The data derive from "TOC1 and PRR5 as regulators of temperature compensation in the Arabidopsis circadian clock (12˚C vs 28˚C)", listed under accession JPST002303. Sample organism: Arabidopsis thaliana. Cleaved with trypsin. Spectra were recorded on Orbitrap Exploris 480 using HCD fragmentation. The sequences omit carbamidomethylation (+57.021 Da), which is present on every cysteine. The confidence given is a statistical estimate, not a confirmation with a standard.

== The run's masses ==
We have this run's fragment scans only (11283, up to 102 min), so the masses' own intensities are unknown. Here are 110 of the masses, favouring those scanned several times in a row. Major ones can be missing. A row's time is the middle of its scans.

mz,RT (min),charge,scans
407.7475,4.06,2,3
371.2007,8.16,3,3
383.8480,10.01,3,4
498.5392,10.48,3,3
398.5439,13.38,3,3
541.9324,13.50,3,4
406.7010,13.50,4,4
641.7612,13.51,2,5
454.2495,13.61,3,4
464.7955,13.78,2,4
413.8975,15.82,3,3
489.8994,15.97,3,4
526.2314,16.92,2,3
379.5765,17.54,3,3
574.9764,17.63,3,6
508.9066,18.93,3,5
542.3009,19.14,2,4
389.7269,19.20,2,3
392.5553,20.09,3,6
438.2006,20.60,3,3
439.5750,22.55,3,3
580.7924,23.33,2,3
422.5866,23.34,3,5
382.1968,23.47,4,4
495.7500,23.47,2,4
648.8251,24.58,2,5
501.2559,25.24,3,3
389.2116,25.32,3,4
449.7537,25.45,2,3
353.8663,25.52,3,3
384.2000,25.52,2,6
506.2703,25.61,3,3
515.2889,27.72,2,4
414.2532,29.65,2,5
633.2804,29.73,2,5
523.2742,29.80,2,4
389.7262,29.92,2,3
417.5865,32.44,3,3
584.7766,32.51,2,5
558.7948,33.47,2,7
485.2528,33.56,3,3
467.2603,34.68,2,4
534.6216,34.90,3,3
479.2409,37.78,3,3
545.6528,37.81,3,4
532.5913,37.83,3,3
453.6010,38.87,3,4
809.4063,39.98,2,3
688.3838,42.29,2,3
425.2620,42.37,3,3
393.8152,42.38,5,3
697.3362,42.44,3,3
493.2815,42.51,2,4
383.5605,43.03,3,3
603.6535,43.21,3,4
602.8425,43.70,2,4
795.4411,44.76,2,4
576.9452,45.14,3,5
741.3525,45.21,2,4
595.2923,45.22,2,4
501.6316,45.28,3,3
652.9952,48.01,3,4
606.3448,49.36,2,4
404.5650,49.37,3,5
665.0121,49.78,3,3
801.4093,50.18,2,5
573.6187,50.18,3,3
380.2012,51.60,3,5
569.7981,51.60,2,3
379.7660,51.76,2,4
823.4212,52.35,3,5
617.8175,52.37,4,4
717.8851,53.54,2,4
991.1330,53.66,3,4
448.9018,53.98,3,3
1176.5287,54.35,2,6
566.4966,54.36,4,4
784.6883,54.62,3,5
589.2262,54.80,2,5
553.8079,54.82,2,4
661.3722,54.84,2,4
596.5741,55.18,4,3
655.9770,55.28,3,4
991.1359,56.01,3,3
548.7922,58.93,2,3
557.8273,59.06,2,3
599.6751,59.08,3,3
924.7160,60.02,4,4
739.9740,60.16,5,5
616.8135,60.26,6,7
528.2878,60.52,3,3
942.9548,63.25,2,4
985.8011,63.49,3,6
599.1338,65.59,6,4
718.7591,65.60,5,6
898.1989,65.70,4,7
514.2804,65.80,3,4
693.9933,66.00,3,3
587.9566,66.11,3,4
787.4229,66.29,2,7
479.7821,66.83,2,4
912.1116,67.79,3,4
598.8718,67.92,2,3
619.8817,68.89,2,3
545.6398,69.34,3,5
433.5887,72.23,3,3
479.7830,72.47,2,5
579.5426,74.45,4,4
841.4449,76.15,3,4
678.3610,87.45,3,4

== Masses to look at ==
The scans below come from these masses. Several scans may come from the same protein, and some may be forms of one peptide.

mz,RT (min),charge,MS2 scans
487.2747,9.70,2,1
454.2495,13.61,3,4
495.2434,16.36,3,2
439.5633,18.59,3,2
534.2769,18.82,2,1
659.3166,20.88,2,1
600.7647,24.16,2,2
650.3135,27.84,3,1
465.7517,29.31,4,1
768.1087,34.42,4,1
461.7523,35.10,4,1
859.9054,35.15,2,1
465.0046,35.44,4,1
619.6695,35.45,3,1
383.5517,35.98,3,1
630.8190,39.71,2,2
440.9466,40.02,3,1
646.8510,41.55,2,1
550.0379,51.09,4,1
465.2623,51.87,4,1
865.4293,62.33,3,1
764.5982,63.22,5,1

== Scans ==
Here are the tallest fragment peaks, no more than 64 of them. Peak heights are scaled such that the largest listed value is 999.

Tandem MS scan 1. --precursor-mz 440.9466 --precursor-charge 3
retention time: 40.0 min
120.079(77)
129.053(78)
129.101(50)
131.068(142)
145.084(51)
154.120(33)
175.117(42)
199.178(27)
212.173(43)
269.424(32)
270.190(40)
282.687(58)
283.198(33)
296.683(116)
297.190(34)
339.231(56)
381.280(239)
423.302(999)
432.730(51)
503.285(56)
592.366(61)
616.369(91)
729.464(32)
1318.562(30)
Proposed peptide: RKGIHIINLTR - 90%
From: Small ribosomal subunit protein uS2c (rps2, P56797)
Fragment matches: y1 at 175.117, y4 at 503.285, y5 at 616.369, y6 at 729.464, b5 at 592.366, b5^2 at 296.683

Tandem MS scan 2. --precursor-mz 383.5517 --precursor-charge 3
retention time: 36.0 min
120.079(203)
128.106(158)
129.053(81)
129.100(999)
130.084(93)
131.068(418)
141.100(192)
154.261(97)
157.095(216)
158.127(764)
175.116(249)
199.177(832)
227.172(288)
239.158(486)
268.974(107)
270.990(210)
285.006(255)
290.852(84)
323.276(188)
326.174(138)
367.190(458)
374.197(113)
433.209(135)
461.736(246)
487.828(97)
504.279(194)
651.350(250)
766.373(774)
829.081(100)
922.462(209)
Proposed peptide: IIGVDFNSKR - 90%
From: Alcohol dehydrogenase class-P (ADH1, P06525)
Fragment matches: y1 at 175.116, y4 at 504.279, y5 at 651.350, y5^2 at 326.174, y6 at 766.373, y8 at 922.462, y8^2 at 461.736, b2 at 227.172, a2 at 199.177, imm. F at 120.079

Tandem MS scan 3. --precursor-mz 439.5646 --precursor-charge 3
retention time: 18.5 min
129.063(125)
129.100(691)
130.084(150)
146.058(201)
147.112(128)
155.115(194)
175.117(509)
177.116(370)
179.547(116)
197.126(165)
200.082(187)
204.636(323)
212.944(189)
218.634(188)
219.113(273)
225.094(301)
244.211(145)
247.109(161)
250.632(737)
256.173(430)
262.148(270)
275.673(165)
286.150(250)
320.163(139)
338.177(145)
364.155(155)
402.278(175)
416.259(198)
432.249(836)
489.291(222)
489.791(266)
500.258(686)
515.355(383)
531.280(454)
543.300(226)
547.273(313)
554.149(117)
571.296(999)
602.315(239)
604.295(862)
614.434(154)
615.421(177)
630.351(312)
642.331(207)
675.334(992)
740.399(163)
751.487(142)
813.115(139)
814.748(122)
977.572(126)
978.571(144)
Proposed peptide: RVPM[Oxidation]AAAGN[Deamidated]GLSR - 98%
From: Protein TIME FOR COFFEE (TIC, Q94KE2)
Fragment matches: y1 at 175.117, y2 at 262.148, y4 at 432.249, y5 at 547.273, y6 at 604.295, y7 at 675.334, b2 at 256.173, b3^2 at 177.116, b4 at 500.258, b4^2 at 250.632, b5 at 571.296, b5^2 at 286.150, b6 at 642.331, a5 at 543.300, internal AG at 129.063, internal VP at 197.126

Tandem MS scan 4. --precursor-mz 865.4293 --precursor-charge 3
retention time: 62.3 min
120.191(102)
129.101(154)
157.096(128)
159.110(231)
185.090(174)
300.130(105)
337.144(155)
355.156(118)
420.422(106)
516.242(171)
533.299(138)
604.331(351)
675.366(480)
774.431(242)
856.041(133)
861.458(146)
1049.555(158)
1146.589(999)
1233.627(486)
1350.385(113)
Proposed peptide: TTNTTQAQSPSMLSPSTSVAAASSLR - 60%
From: Protein TIME FOR COFFEE (TIC, Q94KE2), if the peptide is right
Fragment matches: y5 at 533.299, y6 at 604.331, y7 at 675.366, y8 at 774.431, y9 at 861.458, y11 at 1049.555, y12 at 1146.589, y13 at 1233.627, b2-H2O at 185.090, internal PSMLS at 516.242

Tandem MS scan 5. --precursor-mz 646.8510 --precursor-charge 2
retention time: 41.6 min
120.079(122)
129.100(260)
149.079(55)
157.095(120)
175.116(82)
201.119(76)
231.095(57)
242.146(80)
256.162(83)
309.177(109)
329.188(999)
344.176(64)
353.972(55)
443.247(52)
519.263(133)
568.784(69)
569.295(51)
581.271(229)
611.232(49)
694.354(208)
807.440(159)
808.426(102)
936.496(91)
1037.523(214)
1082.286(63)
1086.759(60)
Proposed peptide: GVVTEIIHDPGR - 99%
From: Large ribosomal subunit protein uL2z (RPL8A, P46286) (or a close relative)
Fragment matches: y1 at 175.116, y3 at 329.188, y5 at 581.271, y6 at 694.354, y7 at 807.440, y9 at 1037.523, y9^2 at 519.263, b2 at 157.095, b3 at 256.162, a2 at 129.100, internal VT at 201.119, internal TE at 231.095, internal TEI at 344.176, internal VTEI at 443.247

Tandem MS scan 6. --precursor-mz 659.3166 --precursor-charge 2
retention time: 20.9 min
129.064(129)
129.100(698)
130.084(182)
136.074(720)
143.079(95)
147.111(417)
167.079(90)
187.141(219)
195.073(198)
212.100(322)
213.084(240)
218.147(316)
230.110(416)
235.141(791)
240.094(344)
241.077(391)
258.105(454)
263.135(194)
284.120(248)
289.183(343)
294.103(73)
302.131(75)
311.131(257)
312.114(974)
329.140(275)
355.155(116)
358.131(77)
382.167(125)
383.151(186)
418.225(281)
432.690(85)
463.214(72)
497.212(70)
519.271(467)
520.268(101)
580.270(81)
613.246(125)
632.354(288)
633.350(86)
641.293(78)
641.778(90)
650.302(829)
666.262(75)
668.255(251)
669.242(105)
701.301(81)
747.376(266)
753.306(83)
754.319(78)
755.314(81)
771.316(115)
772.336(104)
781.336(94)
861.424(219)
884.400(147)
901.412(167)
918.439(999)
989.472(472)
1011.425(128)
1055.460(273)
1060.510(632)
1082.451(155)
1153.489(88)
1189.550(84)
Proposed peptide: QEAAGNDLTEAAK - 99%
From: Protein TIME FOR COFFEE (TIC, Q94KE2)
Fragment matches: y1 at 147.111, y2 at 218.147, y3 at 289.183, y4 at 418.225, y5 at 519.271, y6 at 632.354, y7 at 747.376, y8 at 861.424, y9 at 918.439, y10 at 989.472, y11 at 1060.510, y12 at 1189.550, b2 at 258.105, b3 at 329.140, y1-H2O at 129.100, y1-NH3 at 130.084, y9-NH3 at 901.412, b2-H2O at 240.094, b2-NH3 at 241.077, b3-H2O at 311.131, b3-NH3 at 312.114, b4-H2O at 382.167, b4-NH3 at 383.151, b7-H2O at 668.255, b7-NH3 at 669.242, b8-H2O at 781.336, b10-H2O at 1011.425, b11-H2O at 1082.451, b12-H2O at 1153.489, a2 at 230.110, parent-H2O^2 at 650.302, internal AG at 129.064, internal AA at 143.079, internal TEA-H2O at 284.120, internal TEA at 302.131, internal AGND at 358.131

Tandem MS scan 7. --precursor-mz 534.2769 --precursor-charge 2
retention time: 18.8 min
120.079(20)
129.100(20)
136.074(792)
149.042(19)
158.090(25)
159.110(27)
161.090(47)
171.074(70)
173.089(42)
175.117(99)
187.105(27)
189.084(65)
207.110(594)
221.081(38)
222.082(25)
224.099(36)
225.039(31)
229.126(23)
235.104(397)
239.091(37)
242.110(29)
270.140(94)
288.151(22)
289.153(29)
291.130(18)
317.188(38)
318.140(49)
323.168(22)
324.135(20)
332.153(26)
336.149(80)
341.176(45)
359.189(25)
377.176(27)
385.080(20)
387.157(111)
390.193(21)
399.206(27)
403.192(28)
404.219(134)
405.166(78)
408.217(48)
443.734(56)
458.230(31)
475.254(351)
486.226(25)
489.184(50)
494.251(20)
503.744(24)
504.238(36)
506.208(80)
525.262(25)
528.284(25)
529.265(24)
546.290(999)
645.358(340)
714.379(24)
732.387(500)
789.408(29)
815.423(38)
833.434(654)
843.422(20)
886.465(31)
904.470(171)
Proposed peptide: YATSVAASAAR - 99%
From: Protein TIME FOR COFFEE (TIC, Q94KE2)
Fragment matches: y1 at 175.117, y3 at 317.188, y4 at 404.219, y5 at 475.254, y6 at 546.290, y7 at 645.358, y8 at 732.387, y9 at 833.434, y10 at 904.470, b2 at 235.104, b3 at 336.149, y1-NH3 at 158.090, y2-NH3 at 229.126, y5-NH3 at 458.230, y6-H2O at 528.284, y6-NH3 at 529.265, y8-H2O at 714.379, y9-H2O at 815.423, y9-H2O^2 at 408.217, y10-H2O at 886.465, y10-H2O^2 at 443.734, b3-H2O at 318.140, b4-H2O at 405.166, b5-H2O at 504.238, a2 at 207.110, parent-H2O^2 at 525.262, internal SV-CO at 159.110, internal TS-CO at 161.090, internal TS-H2O at 171.074, internal AT at 173.089, internal SV at 187.105, internal TS at 189.084, internal TSV-H2O at 270.140, internal TSV at 288.151, internal ATSV at 359.189, imm. Y at 136.074

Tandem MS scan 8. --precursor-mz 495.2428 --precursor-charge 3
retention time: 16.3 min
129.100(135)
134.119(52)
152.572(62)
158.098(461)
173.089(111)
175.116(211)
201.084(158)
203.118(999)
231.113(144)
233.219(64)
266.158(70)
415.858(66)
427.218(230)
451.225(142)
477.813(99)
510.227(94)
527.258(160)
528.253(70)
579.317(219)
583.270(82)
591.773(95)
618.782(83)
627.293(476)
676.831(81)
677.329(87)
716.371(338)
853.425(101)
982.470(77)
Proposed peptide: MVAEAEHHKFER - 99%
From: Protein TIME FOR COFFEE (TIC, Q94KE2)
Fragment matches: y1 at 175.116, y3 at 451.225, y4 at 579.317, y5 at 716.371, y6 at 853.425, y6^2 at 427.218, y7 at 982.470, y8^2 at 527.258, y9^2 at 591.773, y10^2 at 627.293, y11^2 at 676.831, b2 at 231.113, y10-NH3^2 at 618.782, a2 at 203.118, internal AE-CO at 173.089, internal AE at 201.084, internal HK at 266.158, y11^2 isotope at 677.329

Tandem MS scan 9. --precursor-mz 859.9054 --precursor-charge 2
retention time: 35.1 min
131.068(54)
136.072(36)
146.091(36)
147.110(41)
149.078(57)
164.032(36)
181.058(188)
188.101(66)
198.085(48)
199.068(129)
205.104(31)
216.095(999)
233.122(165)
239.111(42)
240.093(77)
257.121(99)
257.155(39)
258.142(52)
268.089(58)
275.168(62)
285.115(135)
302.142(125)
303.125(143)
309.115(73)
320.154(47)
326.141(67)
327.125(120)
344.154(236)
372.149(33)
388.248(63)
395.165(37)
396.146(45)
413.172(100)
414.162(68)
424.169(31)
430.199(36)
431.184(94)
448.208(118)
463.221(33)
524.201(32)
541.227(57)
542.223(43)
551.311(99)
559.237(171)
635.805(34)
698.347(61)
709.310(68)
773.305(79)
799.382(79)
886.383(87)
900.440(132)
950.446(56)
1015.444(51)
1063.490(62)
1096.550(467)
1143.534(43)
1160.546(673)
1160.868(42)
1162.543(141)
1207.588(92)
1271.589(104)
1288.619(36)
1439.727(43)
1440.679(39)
Proposed peptide: SQSQQPYTTM[Oxidation]YLQK - 99%
From: Protein TIME FOR COFFEE (TIC, Q94KE2)
Fragment matches: y1 at 147.110, y2 at 275.168, y3 at 388.248, y4 at 551.311, y5 at 698.347, y6 at 799.382, y7 at 900.440, y8 at 1063.490, y9 at 1160.546, y10 at 1288.619, b2 at 216.095, b3 at 303.125, b4 at 431.184, b5 at 559.237, y2-H2O at 257.155, y2-NH3 at 258.142, y9-CH4SO at 1096.550, y9-NH3 at 1143.534, y10-NH3 at 1271.589, y10-H2O^2 at 635.805, b2-H2O at 198.085, b2-NH3 at 199.068, b3-H2O at 285.115, b4-H2O at 413.172, b4-NH3 at 414.162, b5-H2O at 541.227, b5-NH3 at 542.223, a2 at 188.101, internal QQ at 257.121, internal QSQ-H2O at 326.141, internal QSQ at 344.154, internal PYTTM[Oxidation]Y at 773.305, imm. Y at 136.072

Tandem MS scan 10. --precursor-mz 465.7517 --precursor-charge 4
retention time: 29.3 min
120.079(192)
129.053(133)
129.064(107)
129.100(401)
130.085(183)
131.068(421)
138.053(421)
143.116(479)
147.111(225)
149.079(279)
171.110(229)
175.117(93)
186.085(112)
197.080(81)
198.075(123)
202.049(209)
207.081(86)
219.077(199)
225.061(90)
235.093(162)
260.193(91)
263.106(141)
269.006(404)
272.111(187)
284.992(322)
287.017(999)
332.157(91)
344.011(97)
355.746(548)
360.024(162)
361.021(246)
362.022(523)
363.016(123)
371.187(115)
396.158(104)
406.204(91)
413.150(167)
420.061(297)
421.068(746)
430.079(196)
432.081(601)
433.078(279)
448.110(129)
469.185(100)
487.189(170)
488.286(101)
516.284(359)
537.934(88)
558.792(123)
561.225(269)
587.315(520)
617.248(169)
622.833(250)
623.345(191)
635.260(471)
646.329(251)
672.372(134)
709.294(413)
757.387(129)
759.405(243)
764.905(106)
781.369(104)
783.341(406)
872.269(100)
Proposed peptide: AM[Oxidation]IGQVAGGGRTEKPMLK - 90%
From: Large ribosomal subunit protein uL2z (RPL8A, P46286) (or a close relative)
Fragment matches: y1 at 147.111, y2 at 260.193, y4 at 488.286, y11^2 at 587.315, y12^2 at 622.833, y13^2 at 672.372, y15^2 at 764.905, b2 at 219.077, b3 at 332.157, y1-H2O at 129.100, y1-NH3 at 130.085, b7-CH4SO at 623.345

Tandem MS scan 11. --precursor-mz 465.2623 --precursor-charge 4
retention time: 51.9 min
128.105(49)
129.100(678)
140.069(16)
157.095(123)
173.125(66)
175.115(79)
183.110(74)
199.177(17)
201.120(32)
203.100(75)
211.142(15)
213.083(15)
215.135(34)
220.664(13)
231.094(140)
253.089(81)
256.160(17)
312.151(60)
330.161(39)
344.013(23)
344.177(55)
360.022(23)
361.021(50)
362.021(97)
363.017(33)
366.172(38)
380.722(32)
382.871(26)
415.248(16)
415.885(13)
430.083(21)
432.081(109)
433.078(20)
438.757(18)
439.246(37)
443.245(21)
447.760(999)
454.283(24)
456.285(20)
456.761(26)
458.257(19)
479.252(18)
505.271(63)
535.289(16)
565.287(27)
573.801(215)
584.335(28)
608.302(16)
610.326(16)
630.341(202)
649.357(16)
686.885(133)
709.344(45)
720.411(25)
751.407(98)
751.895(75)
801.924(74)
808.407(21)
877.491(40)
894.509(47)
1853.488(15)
Relative to scan 5, the neutral mass is about 565.33 Da heavier. Recurring here: that scan's b2, b3 and y1. Moved by the same mass, divided by the ion's charge: that scan's y3 to 894.509 (y9 here), y9^2 to 801.924 (y15^2 here).
Proposed peptide: GVVTEIIHDPGRGAPLAR - 99%
From: Large ribosomal subunit protein uL2z (RPL8A, P46286) (or a close relative)
Fragment matches: y1 at 175.115, y4 at 456.285, y6 at 584.335, y9 at 894.509, y9^2 at 447.760, y10^2 at 505.271, y11^2 at 573.801, y11^3 at 382.871, y12^2 at 630.341, y13^2 at 686.885, y13^3 at 458.257, y14^2 at 751.407, y15^2 at 801.924, b2 at 157.095, b3 at 256.160, y9-NH3 at 877.491, y9-NH3^2 at 439.246, y11-NH3^2 at 565.287, a2 at 129.100, internal VT-CO at 173.125, internal VT-H2O at 183.110, internal VT at 201.120, internal TE-CO at 203.100, internal PL at 211.142, internal DP at 213.083, internal TE at 231.094, internal HD at 253.089, internal VTE-H2O at 312.151, internal VTE at 330.161, internal TEI at 344.177, internal IHD at 366.172, internal VTEI at 443.245, internal IIHD at 479.252

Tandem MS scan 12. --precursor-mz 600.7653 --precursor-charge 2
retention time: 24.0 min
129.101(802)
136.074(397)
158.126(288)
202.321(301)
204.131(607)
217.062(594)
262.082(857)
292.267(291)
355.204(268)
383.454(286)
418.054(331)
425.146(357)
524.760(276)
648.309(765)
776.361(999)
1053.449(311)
Proposed peptide: M[Oxidation]NYGASLEDGK - 90%
From: Protein TIME FOR COFFEE (TIC, Q94KE2)
Fragment matches: y2 at 204.131, y6 at 648.309, b2 at 262.082, b3 at 425.146, y1-H2O at 129.101, imm. Y at 136.074

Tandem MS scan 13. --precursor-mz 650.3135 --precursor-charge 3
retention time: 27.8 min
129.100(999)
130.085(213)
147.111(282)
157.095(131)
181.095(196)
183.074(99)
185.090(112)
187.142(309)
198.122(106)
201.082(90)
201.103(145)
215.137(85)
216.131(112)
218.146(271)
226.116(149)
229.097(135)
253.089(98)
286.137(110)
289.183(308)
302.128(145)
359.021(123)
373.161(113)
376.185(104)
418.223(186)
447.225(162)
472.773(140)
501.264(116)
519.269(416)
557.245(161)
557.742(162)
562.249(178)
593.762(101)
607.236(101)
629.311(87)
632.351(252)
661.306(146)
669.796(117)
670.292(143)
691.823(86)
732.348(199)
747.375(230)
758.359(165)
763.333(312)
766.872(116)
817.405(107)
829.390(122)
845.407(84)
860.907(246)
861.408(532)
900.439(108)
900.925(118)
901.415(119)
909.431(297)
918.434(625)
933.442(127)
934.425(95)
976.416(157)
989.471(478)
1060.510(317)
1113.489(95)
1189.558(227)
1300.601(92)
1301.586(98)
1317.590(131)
Compared with scan 6, the neutral mass is about 631.30 Da heavier. Recurring here: that scan's y5, y6, y7, y8, y9, y10, y11 and y12.
Proposed peptide: MPSTSKQEAAGNDLTEAAK - 99%
From: Protein TIME FOR COFFEE (TIC, Q94KE2)
Fragment matches: y1 at 147.111, y2 at 218.146, y3 at 289.183, y4 at 418.223, y5 at 519.269, y6 at 632.351, y7 at 747.375, y8 at 861.408, y9 at 918.434, y10 at 989.471, y11 at 1060.510, y12 at 1189.558, y15^2 at 766.872, y17^2 at 860.907, y18^2 at 909.431, b2 at 229.097, y1-H2O at 129.100, y1-NH3 at 130.085, y5-H2O at 501.264, y9-NH3 at 901.415, y15-NH3^2 at 758.359, y18-NH3^2 at 900.925, a2 at 201.103, internal PS-CO at 157.095, internal EA-H2O at 183.074, internal PS at 185.090, internal LT-CO at 187.142, internal SK-H2O at 198.122, internal EA at 201.082, internal LT at 215.137, internal SK at 216.131, internal PST at 286.137, internal TEA at 302.128, internal PSTSKQ at 629.311

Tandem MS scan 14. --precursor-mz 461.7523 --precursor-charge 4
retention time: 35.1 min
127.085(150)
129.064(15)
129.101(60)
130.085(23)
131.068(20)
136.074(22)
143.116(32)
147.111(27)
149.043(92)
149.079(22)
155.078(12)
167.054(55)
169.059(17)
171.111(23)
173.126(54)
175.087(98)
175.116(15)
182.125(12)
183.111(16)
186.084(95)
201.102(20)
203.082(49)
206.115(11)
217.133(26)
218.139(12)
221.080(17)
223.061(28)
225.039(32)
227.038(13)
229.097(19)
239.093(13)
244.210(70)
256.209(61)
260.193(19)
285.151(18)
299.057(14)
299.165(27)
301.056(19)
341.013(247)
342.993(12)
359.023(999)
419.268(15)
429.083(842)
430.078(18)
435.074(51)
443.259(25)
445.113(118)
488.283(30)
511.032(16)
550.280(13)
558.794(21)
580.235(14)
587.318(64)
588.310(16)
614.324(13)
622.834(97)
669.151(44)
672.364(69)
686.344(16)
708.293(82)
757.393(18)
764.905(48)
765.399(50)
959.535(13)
Compared with scan 10, the neutral mass is about 16.00 Da lighter. Shared peaks include scan 10's y1, y2, y4, y11^2, y12^2, y13^2 and y15^2. Moved by the same mass: scan 10's b2 to 203.082.
Proposed peptide: AMIGQVAGGGRTEKPMLK - 90%
From: Large ribosomal subunit protein uL2z (RPL8A, P46286) (or a close relative)
Fragment matches: y1 at 147.111, y2 at 260.193, y4 at 488.283, y11^2 at 587.318, y12^2 at 622.834, y13^2 at 672.364, y15^2 at 764.905, b2 at 203.082, b12^2 at 550.280, y1-H2O at 129.101, y1-NH3 at 130.085, y12-NH3^2 at 614.324, a2 at 175.087

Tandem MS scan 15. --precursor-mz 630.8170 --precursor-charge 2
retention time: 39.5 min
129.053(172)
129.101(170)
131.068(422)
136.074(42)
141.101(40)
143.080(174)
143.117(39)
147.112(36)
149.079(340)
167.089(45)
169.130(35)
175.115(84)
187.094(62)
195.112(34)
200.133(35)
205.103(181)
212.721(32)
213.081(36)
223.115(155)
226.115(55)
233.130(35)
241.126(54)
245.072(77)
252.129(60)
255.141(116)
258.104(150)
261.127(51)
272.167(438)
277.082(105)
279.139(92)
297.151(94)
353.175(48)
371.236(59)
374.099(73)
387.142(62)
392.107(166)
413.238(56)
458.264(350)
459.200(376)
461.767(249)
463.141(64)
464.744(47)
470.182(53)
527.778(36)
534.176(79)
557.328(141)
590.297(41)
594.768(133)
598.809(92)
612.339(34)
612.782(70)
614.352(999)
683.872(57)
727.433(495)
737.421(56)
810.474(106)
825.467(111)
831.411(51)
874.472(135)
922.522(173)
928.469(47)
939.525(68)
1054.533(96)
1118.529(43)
Proposed peptide: AADEM[Oxidation]IGVSVPR - 99%
From: Protein TIME FOR COFFEE (TIC, Q94KE2)
Fragment matches: y1 at 175.115, y2 at 272.167, y3 at 371.236, y4 at 458.264, y5 at 557.328, y6 at 614.352, y7 at 727.433, y8 at 874.472, y10 at 1118.529, b2 at 143.080, b3 at 258.104, b4 at 387.142, b5 at 534.176, y2-NH3 at 255.141, y8-CH4SO at 810.474, y10-CH4SO at 1054.533, b5-CH4SO at 470.182, parent-CH4SO^2 at 598.809, internal DEM[Oxidation] at 392.107, internal ADEM[Oxidation] at 463.141

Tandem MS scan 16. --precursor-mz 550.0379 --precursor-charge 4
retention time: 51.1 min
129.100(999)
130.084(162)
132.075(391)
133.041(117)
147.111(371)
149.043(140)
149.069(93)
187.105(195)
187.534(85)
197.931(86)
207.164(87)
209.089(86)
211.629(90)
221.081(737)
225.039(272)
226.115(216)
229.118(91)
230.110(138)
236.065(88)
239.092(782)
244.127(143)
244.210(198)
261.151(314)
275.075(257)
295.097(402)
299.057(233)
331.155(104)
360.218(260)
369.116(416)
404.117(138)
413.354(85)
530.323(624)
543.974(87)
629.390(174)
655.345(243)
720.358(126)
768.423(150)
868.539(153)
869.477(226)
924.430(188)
Proposed peptide: NCELKLDLDKSDHVGLVNK - 90%
From: Protein TIME FOR COFFEE (TIC, Q94KE2)
Fragment matches: y1 at 147.111, y2 at 261.151, y3 at 360.218, y5 at 530.323, y6 at 629.390, b2 at 275.075, b3 at 404.117, y1-H2O at 129.100, y1-NH3 at 130.084, y2-NH3 at 244.127, internal DKS at 331.155, imm. C(cam) at 133.041

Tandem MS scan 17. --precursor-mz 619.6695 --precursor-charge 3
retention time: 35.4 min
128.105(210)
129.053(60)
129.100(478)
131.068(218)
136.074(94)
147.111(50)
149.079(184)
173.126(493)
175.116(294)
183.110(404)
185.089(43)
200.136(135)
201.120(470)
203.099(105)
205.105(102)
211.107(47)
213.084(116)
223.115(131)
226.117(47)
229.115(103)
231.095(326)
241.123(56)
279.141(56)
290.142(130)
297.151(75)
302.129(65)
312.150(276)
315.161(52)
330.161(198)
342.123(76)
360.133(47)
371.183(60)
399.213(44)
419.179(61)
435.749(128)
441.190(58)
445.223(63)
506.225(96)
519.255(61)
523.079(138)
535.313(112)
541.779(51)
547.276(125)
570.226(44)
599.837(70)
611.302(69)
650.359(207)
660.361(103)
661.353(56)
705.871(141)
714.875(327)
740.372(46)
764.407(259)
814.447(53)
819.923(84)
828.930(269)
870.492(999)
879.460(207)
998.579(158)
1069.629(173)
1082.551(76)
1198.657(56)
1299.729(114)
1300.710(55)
Proposed peptide: VTEVETEAKPLLKEDR - 99%
From: Protein TIME FOR COFFEE (TIC, Q94KE2)
Fragment matches: y1 at 175.116, y2 at 290.142, y3 at 419.179, y4 at 547.276, y5 at 660.361, y7 at 870.492, y7^2 at 435.749, y8 at 998.579, y9 at 1069.629, y9^2 at 535.313, y10 at 1198.657, y10^2 at 599.837, y11^2 at 650.359, y12^2 at 714.875, y13^2 at 764.407, y14^2 at 828.930, y15^2 at 879.460, b2 at 201.120, b3 at 330.161, y12-H2O^2 at 705.871, y14-H2O^2 at 819.923, b2-H2O at 183.110, b3-H2O at 312.150, a2 at 173.126, internal AK at 200.136, internal TE-CO at 203.099, internal TE-H2O at 213.084, internal EV at 229.115, internal TE at 231.095, internal TEA at 302.129, internal ETE-H2O at 342.123, internal ETE at 360.133

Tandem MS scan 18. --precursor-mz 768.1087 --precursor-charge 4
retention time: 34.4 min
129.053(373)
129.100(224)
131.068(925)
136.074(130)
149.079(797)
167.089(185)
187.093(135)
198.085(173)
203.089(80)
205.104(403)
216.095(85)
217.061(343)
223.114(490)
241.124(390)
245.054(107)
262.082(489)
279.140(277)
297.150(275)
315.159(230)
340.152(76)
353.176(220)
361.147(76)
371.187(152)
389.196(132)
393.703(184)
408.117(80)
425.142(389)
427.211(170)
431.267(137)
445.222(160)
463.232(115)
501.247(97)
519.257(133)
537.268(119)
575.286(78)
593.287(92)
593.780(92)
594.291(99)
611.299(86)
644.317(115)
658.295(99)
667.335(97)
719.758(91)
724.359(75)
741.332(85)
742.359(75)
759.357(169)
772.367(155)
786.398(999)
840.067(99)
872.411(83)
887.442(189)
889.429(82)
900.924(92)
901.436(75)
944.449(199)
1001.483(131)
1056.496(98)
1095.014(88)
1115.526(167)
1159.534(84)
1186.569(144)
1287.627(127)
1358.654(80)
Proposed peptide: M[Oxidation]NYGASLEDGKSGSIGGAATANNTPEEQRK - 90%
From: Protein TIME FOR COFFEE (TIC, Q94KE2)
Fragment matches: y3 at 431.267, y6 at 786.398, y6^2 at 393.703, y7 at 887.442, y8 at 1001.483, y8^2 at 501.247, y9 at 1115.526, y10 at 1186.569, y10^2 at 593.780, y11 at 1287.627, y11^2 at 644.317, y12 at 1358.654, y15^2 at 772.367, y17^2 at 872.411, y18^2 at 900.924, y19^2 at 944.449, b2 at 262.082, b3 at 425.142, y1-H2O at 129.100, b2-CH4SO at 198.085, b2-NH3 at 245.054, b3-CH4SO at 361.147, b3-NH3 at 408.117, internal GAS at 216.095, internal GSIG at 315.159, imm. Y at 136.074

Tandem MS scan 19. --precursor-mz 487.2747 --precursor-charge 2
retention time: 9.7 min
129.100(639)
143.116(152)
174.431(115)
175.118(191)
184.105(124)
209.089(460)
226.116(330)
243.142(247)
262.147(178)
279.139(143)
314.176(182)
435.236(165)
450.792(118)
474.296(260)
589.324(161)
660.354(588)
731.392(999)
Proposed peptide: NKAADLVSR - 99%
From: Small ribosomal subunit protein uS2c (rps2, P56797)
Fragment matches: y1 at 175.118, y2 at 262.147, y4 at 474.296, y5 at 589.324, y6 at 660.354, y7 at 731.392, b2 at 243.142, b3 at 314.176, b2-NH3 at 226.116, b4-H2O^2 at 184.105

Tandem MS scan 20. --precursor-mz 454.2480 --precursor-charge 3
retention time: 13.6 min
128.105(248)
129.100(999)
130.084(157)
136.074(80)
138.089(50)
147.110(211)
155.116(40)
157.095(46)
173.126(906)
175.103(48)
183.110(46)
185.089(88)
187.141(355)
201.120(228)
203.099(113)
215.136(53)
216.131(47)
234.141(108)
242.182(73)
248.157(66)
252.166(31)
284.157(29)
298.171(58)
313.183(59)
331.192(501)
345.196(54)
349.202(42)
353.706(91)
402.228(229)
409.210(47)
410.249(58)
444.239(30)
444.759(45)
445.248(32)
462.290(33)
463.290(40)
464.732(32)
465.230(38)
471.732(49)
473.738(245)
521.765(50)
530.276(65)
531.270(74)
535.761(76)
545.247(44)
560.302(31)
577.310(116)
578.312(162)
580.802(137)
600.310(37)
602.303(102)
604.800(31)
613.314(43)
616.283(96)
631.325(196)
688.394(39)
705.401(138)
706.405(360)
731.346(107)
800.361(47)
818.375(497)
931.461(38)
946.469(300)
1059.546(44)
Proposed peptide: VTTIKSEAEAPSK - 99%
From: Protein TIME FOR COFFEE (TIC, Q94KE2)
Fragment matches: y1 at 147.110, y2 at 234.141, y3 at 331.192, y4 at 402.228, y5 at 531.270, y6 at 602.303, y7 at 731.346, y8 at 818.375, y9 at 946.469, y9^2 at 473.738, y10 at 1059.546, y10^2 at 530.276, y11^2 at 580.802, y12^2 at 631.325, b2 at 201.120, y1-H2O at 129.100, y1-NH3 at 130.084, y2-H2O at 216.131, y3-H2O at 313.183, y3-H2O^2 at 157.095, y8-H2O at 800.361, y9-H2O^2 at 464.732, y9-NH3^2 at 465.230, y10-NH3^2 at 521.765, b2-H2O at 183.110, b3-H2O at 284.157, b9-NH3^2 at 471.732, a2 at 173.126, internal TT-CO at 175.103, internal PS at 185.089, internal TI-CO at 187.141, internal TT at 203.099, internal TI at 215.136, internal IK at 242.182
Probably mixed in: SLKDLTTK [z=2] - y2 at 248.157, y3 at 349.202, b4 at 444.239, y5 at 577.310, y6 at 705.401

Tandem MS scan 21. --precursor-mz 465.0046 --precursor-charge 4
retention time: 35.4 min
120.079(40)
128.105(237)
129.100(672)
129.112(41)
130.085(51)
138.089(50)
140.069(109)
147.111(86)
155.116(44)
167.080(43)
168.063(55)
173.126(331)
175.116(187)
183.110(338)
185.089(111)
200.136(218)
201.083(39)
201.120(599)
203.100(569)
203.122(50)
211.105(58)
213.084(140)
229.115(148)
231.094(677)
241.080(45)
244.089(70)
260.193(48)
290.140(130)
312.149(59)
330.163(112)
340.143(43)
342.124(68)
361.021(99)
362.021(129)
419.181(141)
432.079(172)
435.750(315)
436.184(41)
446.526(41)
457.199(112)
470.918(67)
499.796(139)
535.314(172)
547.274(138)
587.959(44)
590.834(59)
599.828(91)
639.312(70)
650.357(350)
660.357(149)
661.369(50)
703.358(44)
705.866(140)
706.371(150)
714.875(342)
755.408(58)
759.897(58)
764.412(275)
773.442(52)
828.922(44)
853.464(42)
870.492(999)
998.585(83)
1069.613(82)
Same neutral mass as scan 17, in a different charge state and at about the same time. Shared peaks include that scan's y7^2, y8, y9, y9^2, y10^2, y11^2, y12^2 and y13^2.
Proposed peptide: VTEVETEAKPLLKEDR - 99%
From: Protein TIME FOR COFFEE (TIC, Q94KE2)
Fragment matches: y1 at 175.116, y2 at 290.140, y3 at 419.181, y4 at 547.274, y5 at 660.357, y6 at 773.442, y7 at 870.492, y7^2 at 435.750, y8 at 998.585, y8^2 at 499.796, y9 at 1069.613, y9^2 at 535.314, y10^2 at 599.828, y11^2 at 650.357, y12^2 at 714.875, y13^2 at 764.412, b2 at 201.120, b3 at 330.163, y7-NH3 at 853.464, y10-H2O^2 at 590.834, y12-H2O^2 at 705.866, y12-NH3^2 at 706.371, y13-H2O^2 at 755.408, b2-H2O at 183.110, b3-H2O at 312.149, a2 at 173.126, internal AK at 200.136, internal EA at 201.083, internal TE-CO at 203.100, internal EV-H2O at 211.105, internal TE-H2O at 213.084, internal EV at 229.115, internal TE at 231.094, imm. R at 129.112

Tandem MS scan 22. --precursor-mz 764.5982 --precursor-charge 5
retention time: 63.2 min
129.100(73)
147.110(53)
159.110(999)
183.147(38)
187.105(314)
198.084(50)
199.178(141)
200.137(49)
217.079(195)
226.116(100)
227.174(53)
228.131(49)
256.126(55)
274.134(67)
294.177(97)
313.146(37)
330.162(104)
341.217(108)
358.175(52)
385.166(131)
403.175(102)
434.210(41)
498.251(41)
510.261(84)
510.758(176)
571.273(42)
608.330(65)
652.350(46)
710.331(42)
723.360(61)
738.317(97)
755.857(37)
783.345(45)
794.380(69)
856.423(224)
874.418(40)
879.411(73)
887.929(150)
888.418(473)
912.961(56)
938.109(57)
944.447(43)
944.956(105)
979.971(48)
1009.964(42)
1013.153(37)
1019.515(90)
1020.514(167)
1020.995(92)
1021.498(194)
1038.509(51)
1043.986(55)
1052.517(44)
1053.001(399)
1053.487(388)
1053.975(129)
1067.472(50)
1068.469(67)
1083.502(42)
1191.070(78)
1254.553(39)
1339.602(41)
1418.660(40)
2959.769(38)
Proposed peptide: LLNLGSALPQSSGSLPTSHHQQLLQQQQQQHMQR - 90%
From: Protein TIME FOR COFFEE (TIC, Q94KE2)
Fragment matches: y3 at 434.210, y4 at 571.273, y8 at 1083.502, y10 at 1339.602, y15^2 at 979.971, y19^2 at 1191.070, y19^3 at 794.380, y24^3 at 938.109, y26^3 at 1013.153, b2 at 227.174, b3 at 341.217, b7-NH3 at 652.350, a2 at 199.178

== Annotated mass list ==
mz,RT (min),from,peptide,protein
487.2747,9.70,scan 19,NKAADLVSR,rps2
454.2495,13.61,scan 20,VTTIKSEAEAPSK,TIC
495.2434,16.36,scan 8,MVAEAEHHKFER,TIC
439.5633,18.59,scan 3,RVPM[Oxidation]AAAGN[Deamidated]GLSR,TIC
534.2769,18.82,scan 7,YATSVAASAAR,TIC
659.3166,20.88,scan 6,QEAAGNDLTEAAK,TIC
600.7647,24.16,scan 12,M[Oxidation]NYGASLEDGK,TIC
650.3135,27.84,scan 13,MPSTSKQEAAGNDLTEAAK,TIC
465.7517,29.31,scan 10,AM[Oxidation]IGQVAGGGRTEKPMLK,RPL8A (or a close relative)
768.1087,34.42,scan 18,M[Oxidation]NYGASLEDGKSGSIGGAATANNTPEEQRK,TIC
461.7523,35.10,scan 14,AMIGQVAGGGRTEKPMLK,RPL8A (or a close relative)
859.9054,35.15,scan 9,SQSQQPYTTM[Oxidation]YLQK,TIC
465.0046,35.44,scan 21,VTEVETEAKPLLKEDR,TIC
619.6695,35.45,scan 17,VTEVETEAKPLLKEDR,TIC
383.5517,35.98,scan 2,IIGVDFNSKR,ADH1
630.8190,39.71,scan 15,AADEM[Oxidation]IGVSVPR,TIC
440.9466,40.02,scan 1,RKGIHIINLTR,rps2
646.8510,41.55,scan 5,GVVTEIIHDPGR,RPL8A (or a close relative)
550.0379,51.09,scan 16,NCELKLDLDKSDHVGLVNK,TIC
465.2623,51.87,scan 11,GVVTEIIHDPGRGAPLAR,RPL8A (or a close relative)
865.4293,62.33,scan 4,TTNTTQAQSPSMLSPSTSVAAASSLR (uncertain),"TIC, if the peptide is right"
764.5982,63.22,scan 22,LLNLGSALPQSSGSLPTSHHQQLLQQQQQQHMQR,TIC

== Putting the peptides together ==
- Scans 1 and 19: 2 peptides of Small ribosomal subunit protein uS2c (rps2, P56797). These scans cover residues 39-49 and 78-86 of its 236 residues.
- Scans 3, 6, 7, 8, 9, 12, 13, 15, 16, 17, 18, 20, 21 and 22: 13 peptides of Protein TIME FOR COFFEE (TIC, Q94KE2). These scans cover residues 9-21, 198-209, 322-340, 398-410, 520-535, 551-581, 1082-1111, 1157-1204 and 1208-1218 of its 1550 residues. Scan 4 may belong here too.
- Scans 5, 10, 11 and 14: 3 peptides of Large ribosomal subunit protein uL2z (RPL8A, P46286). These scans cover residues 43-60 and 164-181 of its 258 residues. Each could also come from a close relative.